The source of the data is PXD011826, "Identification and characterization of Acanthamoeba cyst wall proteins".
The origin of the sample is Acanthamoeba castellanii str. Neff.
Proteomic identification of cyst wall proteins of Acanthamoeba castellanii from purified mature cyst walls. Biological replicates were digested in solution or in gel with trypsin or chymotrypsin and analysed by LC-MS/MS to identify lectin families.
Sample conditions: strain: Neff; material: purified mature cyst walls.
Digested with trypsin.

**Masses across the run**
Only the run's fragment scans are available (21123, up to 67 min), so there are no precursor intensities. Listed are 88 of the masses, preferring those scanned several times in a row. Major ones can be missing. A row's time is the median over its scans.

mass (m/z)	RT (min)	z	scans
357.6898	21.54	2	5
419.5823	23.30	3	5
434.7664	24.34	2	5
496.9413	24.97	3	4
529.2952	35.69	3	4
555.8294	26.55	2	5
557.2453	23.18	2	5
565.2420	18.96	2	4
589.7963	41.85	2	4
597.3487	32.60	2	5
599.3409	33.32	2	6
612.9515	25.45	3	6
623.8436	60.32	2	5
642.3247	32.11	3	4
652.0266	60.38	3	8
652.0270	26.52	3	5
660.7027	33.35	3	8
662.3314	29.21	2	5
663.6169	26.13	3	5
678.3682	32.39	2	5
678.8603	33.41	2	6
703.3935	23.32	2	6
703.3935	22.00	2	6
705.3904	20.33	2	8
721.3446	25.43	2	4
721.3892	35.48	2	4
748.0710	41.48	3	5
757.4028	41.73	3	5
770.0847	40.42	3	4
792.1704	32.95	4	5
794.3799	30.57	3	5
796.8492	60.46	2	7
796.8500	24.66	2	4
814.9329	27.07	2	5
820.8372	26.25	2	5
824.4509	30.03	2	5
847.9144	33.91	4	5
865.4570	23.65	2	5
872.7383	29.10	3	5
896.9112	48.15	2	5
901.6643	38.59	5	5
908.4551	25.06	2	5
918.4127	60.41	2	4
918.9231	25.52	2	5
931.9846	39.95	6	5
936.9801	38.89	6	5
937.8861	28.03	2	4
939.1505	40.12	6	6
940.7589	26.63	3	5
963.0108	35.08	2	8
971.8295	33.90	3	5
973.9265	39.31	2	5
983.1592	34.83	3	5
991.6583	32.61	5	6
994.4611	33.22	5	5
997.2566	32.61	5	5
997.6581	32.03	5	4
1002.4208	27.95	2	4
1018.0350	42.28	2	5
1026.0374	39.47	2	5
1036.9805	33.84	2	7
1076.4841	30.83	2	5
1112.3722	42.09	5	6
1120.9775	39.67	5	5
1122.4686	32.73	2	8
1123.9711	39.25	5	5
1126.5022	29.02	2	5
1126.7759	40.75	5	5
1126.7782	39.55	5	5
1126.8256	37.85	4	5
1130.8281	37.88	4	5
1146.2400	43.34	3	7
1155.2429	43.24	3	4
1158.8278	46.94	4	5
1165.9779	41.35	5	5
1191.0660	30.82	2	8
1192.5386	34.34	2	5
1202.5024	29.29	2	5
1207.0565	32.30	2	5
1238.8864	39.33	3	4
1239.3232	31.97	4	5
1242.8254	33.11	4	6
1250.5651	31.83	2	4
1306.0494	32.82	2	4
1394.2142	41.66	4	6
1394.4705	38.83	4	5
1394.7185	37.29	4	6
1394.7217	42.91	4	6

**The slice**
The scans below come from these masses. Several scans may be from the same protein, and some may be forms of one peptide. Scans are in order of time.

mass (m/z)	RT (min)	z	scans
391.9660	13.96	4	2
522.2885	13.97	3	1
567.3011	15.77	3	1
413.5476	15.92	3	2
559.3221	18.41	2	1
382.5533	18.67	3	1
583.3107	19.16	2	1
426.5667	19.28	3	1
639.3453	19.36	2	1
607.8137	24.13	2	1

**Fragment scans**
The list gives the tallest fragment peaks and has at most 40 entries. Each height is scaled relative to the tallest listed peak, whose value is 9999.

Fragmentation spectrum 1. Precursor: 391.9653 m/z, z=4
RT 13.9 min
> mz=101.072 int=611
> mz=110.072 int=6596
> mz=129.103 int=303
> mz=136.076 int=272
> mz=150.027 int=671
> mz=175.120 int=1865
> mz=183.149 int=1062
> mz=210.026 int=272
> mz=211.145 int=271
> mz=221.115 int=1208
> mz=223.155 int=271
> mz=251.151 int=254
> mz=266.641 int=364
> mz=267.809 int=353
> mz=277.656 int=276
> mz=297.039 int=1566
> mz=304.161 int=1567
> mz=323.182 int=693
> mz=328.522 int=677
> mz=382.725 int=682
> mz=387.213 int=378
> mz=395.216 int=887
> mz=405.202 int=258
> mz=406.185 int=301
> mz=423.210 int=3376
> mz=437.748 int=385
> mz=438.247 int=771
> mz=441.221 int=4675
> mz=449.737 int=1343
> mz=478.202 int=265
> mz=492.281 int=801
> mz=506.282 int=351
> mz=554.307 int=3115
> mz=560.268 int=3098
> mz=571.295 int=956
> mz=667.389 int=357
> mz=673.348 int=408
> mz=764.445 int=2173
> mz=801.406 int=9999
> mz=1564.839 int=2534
Match: HERHIQPIIHER - almost certain, 99%
Source protein: Uncharacterized protein (ACA1_296050, L8HLH1)
Annotated peaks: 175.12 [y1], 304.16 [y2], 441.22 [y3], 221.12 [y3^2+], 554.31 [y4], 277.66 [y4^2+], 667.39 [y5], 764.45 [y6], 382.73 [y6^2+], 423.21 [b3], 560.27 [b4], 673.35 [b5], 801.41 [b6], 267.81 [b6^3+], 449.74 [b7^2+], 506.28 [b8^2+], 437.75 [y7-H2O^2+], 438.25 [y7-NH3^2+], 405.20 [b3-H2O], 406.19 [b3-NH3], 395.22 [a3], 1564.84 [precursor], 183.15 [internal-PI-CO], 211.15 [internal-PI], 223.16 [internal-HI-CO], 251.15 [internal-HI], 101.07 [imm. Q], 110.07 [imm. H]

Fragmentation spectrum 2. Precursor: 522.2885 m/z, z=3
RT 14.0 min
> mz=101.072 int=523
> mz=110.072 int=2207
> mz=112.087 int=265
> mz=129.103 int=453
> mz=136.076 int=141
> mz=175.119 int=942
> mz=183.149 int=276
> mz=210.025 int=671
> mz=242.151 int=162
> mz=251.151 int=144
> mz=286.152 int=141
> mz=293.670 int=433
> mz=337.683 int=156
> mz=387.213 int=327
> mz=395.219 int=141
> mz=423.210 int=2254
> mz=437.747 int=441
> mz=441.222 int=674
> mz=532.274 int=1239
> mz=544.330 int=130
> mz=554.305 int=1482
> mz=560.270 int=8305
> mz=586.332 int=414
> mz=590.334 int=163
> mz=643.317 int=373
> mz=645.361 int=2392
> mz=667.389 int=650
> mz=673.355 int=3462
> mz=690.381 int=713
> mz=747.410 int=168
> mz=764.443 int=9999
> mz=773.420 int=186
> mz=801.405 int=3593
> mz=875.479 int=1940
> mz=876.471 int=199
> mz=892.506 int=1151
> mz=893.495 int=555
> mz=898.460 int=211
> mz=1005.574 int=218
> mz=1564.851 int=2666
Same neutral mass as scan 1, at another charge and at about the same time. Recurring here: that scan's b4, b5, b6, y1, y3, y4, y5 and y6.
Match: HERHIQPIIHER - almost certain, 99%
Source protein: Uncharacterized protein (ACA1_296050, L8HLH1)
Annotated peaks: 175.12 [y1], 441.22 [y3], 554.31 [y4], 667.39 [y5], 764.44 [y6], 892.51 [y7], 1005.57 [y8], 423.21 [b3], 560.27 [b4], 673.36 [b5], 801.41 [b6], 898.46 [b7], 286.15 [y2-H2O], 747.41 [y6-NH3], 875.48 [y7-NH3], 437.75 [y7-H2O^2+], 395.22 [a3], 532.27 [a4], 645.36 [a5], 773.42 [a6], 1564.85 [precursor], 242.15 [internal-IQ], 251.15 [internal-HI], 590.33 [internal-PIIHE], 101.07 [imm. Q], 110.07 [imm. H], 112.09 [imm. R-NH3]

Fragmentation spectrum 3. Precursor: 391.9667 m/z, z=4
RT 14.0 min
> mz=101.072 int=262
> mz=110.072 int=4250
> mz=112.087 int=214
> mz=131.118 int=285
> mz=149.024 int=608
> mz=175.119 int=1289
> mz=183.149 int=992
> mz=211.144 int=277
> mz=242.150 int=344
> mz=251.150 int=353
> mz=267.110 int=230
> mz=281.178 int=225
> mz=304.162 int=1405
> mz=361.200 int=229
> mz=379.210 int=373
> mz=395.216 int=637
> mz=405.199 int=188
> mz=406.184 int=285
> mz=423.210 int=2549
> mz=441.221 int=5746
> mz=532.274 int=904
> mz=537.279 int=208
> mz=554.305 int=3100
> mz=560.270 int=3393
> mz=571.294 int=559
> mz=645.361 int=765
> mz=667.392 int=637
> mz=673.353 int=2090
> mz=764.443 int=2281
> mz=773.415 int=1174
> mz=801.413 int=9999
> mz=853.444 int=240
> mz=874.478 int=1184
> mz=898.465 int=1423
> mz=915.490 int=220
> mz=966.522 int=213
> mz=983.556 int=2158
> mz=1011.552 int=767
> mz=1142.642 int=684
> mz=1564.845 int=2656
The same precursor as scan 1 and at about the same time. Recurring here: scan 1's b5, b6, y1, y2, y3, y4, y5 and y6.
Match: HERHIQPIIHER - almost certain, 99%
Source protein: Uncharacterized protein (ACA1_296050, L8HLH1)
Annotated peaks: 175.12 [y1], 304.16 [y2], 441.22 [y3], 554.31 [y4], 667.39 [y5], 764.44 [y6], 1142.64 [y9], 267.11 [b2], 423.21 [b3], 560.27 [b4], 673.35 [b5], 801.41 [b6], 898.47 [b7], 1011.55 [b8], 537.28 [y4-NH3], 405.20 [b3-H2O], 406.18 [b3-NH3], 395.22 [a3], 532.27 [a4], 645.36 [a5], 773.42 [a6], 983.56 [a8], 1564.85 [precursor], 183.15 [internal-PI-CO], 211.14 [internal-PI], 242.15 [internal-IQ], 251.15 [internal-HI], 379.21 [internal-HIQ], 101.07 [imm. Q], 110.07 [imm. H], 112.09 [imm. R-NH3]

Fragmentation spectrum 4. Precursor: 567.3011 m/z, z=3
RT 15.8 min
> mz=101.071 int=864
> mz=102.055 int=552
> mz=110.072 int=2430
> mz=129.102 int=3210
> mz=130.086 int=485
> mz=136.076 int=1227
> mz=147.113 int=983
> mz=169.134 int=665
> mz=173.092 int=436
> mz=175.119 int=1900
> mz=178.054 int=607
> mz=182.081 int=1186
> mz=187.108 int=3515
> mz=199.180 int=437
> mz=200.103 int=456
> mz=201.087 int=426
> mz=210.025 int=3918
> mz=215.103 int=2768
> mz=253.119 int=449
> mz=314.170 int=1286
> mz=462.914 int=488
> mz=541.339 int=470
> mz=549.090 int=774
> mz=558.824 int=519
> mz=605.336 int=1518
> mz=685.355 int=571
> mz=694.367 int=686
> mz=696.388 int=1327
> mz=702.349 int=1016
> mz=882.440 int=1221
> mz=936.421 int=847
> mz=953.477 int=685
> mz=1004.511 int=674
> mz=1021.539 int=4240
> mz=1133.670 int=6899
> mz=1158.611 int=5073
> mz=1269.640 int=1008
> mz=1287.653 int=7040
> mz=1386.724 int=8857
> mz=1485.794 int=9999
Match: DVVVEHPVEVRHER - almost certain, 99%
Source protein: Uncharacterized protein (ACA1_296050, L8HLH1)
Annotated peaks: 175.12 [y1], 696.39 [y5], 1021.54 [y8], 1158.61 [y9], 1287.65 [y10], 1386.72 [y11], 462.91 [y11^3+], 1485.79 [y12], 215.10 [b2], 314.17 [b3], 1004.51 [b9], 1269.64 [y10-H2O], 685.36 [y11-NH3^2+], 187.11 [a2], 102.06 [imm. E], 110.07 [imm. H]

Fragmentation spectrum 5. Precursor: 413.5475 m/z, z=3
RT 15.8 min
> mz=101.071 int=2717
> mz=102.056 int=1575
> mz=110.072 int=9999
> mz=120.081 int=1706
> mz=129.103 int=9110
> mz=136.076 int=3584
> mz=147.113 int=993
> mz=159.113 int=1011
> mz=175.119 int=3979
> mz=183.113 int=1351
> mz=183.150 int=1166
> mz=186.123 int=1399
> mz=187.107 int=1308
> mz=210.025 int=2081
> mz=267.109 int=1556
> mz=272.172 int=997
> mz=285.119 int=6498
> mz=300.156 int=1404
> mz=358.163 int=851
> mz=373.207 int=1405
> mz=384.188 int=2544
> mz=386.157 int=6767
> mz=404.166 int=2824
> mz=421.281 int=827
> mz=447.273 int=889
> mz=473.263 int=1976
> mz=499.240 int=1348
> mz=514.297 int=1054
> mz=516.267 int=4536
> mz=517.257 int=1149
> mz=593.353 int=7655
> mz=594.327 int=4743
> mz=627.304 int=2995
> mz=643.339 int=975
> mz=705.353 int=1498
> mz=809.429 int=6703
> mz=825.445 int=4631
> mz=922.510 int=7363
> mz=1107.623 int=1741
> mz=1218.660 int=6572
Match: EHHIQPIVHE - almost certain, 99%
Source protein: Uncharacterized protein (ACA1_296050, L8HLH1)
Annotated peaks: 285.12 [y2], 384.19 [y3], 594.33 [y5], 267.11 [b2], 404.17 [b3], 517.26 [b4], 705.35 [y6-NH3], 386.16 [b3-H2O], 499.24 [b4-H2O], 627.30 [b5-H2O], 102.06 [a1], 447.27 [internal-PIVH], 516.27 [internal-HHIQ], 101.07 [imm. Q], 110.07 [imm. H]

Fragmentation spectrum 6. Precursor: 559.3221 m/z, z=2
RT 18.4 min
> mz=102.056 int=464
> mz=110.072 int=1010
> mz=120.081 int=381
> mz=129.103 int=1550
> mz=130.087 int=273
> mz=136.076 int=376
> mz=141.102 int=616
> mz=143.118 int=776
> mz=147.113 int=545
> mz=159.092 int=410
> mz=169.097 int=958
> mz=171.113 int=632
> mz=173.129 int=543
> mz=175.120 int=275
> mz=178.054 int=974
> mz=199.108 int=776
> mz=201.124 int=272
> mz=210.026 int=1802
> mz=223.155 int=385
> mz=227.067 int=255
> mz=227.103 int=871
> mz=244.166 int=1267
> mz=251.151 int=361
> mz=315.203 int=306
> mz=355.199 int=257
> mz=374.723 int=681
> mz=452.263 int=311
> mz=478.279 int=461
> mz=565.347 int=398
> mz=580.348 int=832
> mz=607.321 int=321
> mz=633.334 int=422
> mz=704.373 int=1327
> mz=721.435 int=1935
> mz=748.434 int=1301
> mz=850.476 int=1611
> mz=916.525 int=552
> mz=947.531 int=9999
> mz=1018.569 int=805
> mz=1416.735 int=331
Match: VAPEGVIHAPK - almost certain, 99%
Source protein: Uncharacterized protein (ACA1_296050, L8HLH1)
Annotated peaks: 147.11 [y1], 244.17 [y2], 315.20 [y3], 452.26 [y4], 565.35 [y5], 721.44 [y7], 850.48 [y8], 947.53 [y9], 1018.57 [y10], 171.11 [b2], 129.10 [y1-H2O], 130.09 [y1-NH3], 143.12 [a2], 141.10 [internal-AP-CO], 169.10 [internal-AP], 199.11 [internal-PE-CO], 223.16 [internal-IH-CO], 227.10 [internal-PE], 251.15 [internal-IH], 633.33 [internal-PEGVIH], 102.06 [imm. E], 110.07 [imm. H]

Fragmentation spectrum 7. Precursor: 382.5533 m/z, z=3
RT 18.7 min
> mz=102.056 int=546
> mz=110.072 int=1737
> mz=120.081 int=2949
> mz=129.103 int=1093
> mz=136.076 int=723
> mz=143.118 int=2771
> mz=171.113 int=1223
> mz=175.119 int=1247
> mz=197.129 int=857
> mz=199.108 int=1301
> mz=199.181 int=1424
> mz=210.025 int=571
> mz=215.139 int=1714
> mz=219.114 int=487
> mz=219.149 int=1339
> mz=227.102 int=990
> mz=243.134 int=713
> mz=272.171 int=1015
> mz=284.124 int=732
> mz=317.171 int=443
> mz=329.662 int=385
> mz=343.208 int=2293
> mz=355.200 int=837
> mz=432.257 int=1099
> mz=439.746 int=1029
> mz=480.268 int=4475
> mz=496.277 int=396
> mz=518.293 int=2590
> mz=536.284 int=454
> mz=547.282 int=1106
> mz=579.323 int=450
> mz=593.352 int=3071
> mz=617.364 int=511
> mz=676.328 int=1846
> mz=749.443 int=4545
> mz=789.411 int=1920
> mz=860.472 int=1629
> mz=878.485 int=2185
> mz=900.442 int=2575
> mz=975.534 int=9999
Match: VAPEGVIHAPR - almost certain, 99%
Source protein: Uncharacterized protein (ACA1_296050, L8HLH1)
Annotated peaks: 175.12 [y1], 272.17 [y2], 343.21 [y3], 480.27 [y4], 593.35 [y5], 749.44 [y7], 878.49 [y8], 439.75 [y8^2+], 975.53 [y9], 171.11 [b2], 860.47 [y8-H2O], 143.12 [a2], 199.11 [internal-PE-CO], 227.10 [internal-PE], 284.12 [internal-PEG], 496.28 [internal-PEGVI], 102.06 [imm. E], 110.07 [imm. H]

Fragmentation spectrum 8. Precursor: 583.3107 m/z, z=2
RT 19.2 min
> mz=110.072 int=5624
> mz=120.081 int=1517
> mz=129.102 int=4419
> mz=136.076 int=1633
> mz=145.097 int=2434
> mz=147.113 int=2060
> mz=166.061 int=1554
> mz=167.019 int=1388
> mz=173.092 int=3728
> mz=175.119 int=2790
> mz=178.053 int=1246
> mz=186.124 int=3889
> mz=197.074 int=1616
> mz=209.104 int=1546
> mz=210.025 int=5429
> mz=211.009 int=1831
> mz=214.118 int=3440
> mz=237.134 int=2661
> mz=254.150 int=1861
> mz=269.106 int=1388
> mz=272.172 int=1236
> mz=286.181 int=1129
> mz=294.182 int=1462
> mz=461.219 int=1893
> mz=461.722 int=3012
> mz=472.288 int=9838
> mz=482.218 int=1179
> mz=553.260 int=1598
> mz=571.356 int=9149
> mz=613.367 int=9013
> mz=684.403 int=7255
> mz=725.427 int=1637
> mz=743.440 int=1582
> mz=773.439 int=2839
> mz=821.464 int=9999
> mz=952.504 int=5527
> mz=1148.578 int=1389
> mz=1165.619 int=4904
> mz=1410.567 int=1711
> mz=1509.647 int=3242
Match: NVMHAPIVER - almost certain, 99%
Source protein: Uncharacterized protein (ACA1_296050, L8HLH1)
Annotated peaks: 175.12 [y1], 613.37 [y5], 684.40 [y6], 821.46 [y7], 952.50 [y8], 214.12 [b2], 482.22 [b4], 553.26 [b5], 186.12 [a2], 1165.62 [precursor], 110.07 [imm. H]

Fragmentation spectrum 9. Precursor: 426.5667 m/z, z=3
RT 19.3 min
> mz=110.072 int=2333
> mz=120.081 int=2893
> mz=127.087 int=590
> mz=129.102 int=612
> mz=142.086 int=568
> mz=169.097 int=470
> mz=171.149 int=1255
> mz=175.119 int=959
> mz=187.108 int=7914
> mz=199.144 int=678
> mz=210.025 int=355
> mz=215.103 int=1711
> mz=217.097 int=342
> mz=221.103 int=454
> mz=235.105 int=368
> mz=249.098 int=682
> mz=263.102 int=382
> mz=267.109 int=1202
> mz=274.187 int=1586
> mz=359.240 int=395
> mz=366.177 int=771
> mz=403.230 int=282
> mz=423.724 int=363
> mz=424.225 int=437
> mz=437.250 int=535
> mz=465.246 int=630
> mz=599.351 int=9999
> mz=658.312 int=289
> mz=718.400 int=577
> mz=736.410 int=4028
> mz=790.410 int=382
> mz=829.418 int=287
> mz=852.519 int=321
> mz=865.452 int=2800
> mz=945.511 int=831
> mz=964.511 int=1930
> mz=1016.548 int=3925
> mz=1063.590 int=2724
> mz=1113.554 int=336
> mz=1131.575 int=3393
Relative to scan 4, this peptide measures about 422.20 Da lighter. Shared peaks include scan 4's b2 and y1. Shifted by that mass: scan 4's y5 to 274.19 (y2 here), y8 to 599.35 (y5 here), y9 to 736.41 (y6 here), y10 to 865.45 (y7 here), y12 to 1063.59 (y9 here).
Match: DVVVEHPVEVR - almost certain, 99%
Source protein: Uncharacterized protein (ACA1_296050, L8HLH1)
Annotated peaks: 175.12 [y1], 274.19 [y2], 403.23 [y3], 599.35 [y5], 736.41 [y6], 865.45 [y7], 1063.59 [y9], 215.10 [b2], 718.40 [y6-H2O], 424.23 [y7-H2O^2+], 187.11 [a2], 171.15 [internal-VV-CO], 199.14 [internal-VV], 249.10 [internal-EH-H2O], 267.11 [internal-EH], 366.18 [internal-VEH], 465.25 [internal-VVEH], 110.07 [imm. H]

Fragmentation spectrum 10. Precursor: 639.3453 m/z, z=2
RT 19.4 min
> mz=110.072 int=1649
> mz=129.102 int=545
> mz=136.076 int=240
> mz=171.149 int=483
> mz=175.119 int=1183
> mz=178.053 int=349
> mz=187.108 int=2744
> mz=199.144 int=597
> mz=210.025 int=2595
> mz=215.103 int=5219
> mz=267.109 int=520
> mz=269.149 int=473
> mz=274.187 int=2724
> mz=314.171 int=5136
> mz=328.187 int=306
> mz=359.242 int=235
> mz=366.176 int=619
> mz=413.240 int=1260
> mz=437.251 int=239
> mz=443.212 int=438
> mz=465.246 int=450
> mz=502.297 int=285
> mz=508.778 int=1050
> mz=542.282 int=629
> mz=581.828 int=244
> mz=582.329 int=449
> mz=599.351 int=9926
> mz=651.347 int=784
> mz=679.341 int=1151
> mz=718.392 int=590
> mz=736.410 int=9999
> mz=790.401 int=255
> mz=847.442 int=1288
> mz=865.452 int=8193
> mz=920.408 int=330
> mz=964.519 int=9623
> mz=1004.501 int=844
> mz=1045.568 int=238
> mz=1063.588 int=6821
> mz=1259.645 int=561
Same neutral mass as scan 9, in a different charge state and at about the same time. Recurring here: scan 9's b2, y1, y2, y5, y6, y7 and y9.
Match: DVVVEHPVEVR - almost certain, 99%
Source protein: Uncharacterized protein (ACA1_296050, L8HLH1)
Annotated peaks: 175.12 [y1], 274.19 [y2], 502.30 [y4], 599.35 [y5], 736.41 [y6], 865.45 [y7], 964.52 [y8], 1063.59 [y9], 581.83 [y10^2+], 215.10 [b2], 314.17 [b3], 413.24 [b4], 542.28 [b5], 679.34 [b6], 1004.50 [b9], 582.33 [y5-NH3], 718.39 [y6-H2O], 847.44 [y7-H2O], 187.11 [a2], 651.35 [a6], 171.15 [internal-VV-CO], 199.14 [internal-VV], 267.11 [internal-EH], 328.19 [internal-VVE], 366.18 [internal-VEH], 465.25 [internal-VVEH], 110.07 [imm. H]

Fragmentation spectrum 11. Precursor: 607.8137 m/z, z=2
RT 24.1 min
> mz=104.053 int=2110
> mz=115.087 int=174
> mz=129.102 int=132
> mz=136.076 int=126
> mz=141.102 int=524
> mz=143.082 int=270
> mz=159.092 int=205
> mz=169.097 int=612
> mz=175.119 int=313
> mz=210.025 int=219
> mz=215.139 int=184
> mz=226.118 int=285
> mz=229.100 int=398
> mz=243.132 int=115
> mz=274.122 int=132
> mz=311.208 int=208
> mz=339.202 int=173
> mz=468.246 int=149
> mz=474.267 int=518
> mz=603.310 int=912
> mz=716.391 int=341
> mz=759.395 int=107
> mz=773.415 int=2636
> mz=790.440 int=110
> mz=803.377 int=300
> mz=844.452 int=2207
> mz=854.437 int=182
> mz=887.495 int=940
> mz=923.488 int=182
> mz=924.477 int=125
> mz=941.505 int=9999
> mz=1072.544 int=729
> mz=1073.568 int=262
Match: AAMPAGLEAVER - almost certain, 99%
Source protein: Uncharacterized protein (ACA1_296050, L8HLH1)
Annotated peaks: 175.12 [y1], 474.27 [y4], 603.31 [y5], 716.39 [y6], 773.42 [y7], 844.45 [y8], 941.51 [y9], 1072.54 [y10], 143.08 [b2], 274.12 [b3], 923.49 [y9-H2O], 924.48 [y9-NH3], 115.09 [a2], 141.10 [internal-PA-CO], 169.10 [internal-PA], 215.14 [internal-LE-CO], 226.12 [internal-PAG], 229.10 [internal-MP], 243.13 [internal-LE], 339.20 [internal-PAGL], 468.25 [internal-PAGLE], 104.05 [imm. M]

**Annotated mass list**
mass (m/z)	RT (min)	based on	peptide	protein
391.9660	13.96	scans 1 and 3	HERHIQPIIHER	Uncharacterized protein (L8HLH1)
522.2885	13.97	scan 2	HERHIQPIIHER	Uncharacterized protein (L8HLH1)
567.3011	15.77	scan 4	DVVVEHPVEVRHER	Uncharacterized protein (L8HLH1)
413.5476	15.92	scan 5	EHHIQPIVHE	Uncharacterized protein (L8HLH1)
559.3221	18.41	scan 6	VAPEGVIHAPK	Uncharacterized protein (L8HLH1)
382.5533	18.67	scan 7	VAPEGVIHAPR	Uncharacterized protein (L8HLH1)
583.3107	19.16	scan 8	NVMHAPIVER	Uncharacterized protein (L8HLH1)
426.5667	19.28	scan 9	DVVVEHPVEVR	Uncharacterized protein (L8HLH1)
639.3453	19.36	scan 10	DVVVEHPVEVR	Uncharacterized protein (L8HLH1)
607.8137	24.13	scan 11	AAMPAGLEAVER	Uncharacterized protein (L8HLH1)

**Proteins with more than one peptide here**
- Scans 1, 2, 3, 4, 5, 6, 7, 8, 9, 10 and 11: 8 peptides of Uncharacterized protein (ACA1_296050, L8HLH1). These scans cover residues 134-144, 160-169, 194-226 and 230-252 of its 508 residues.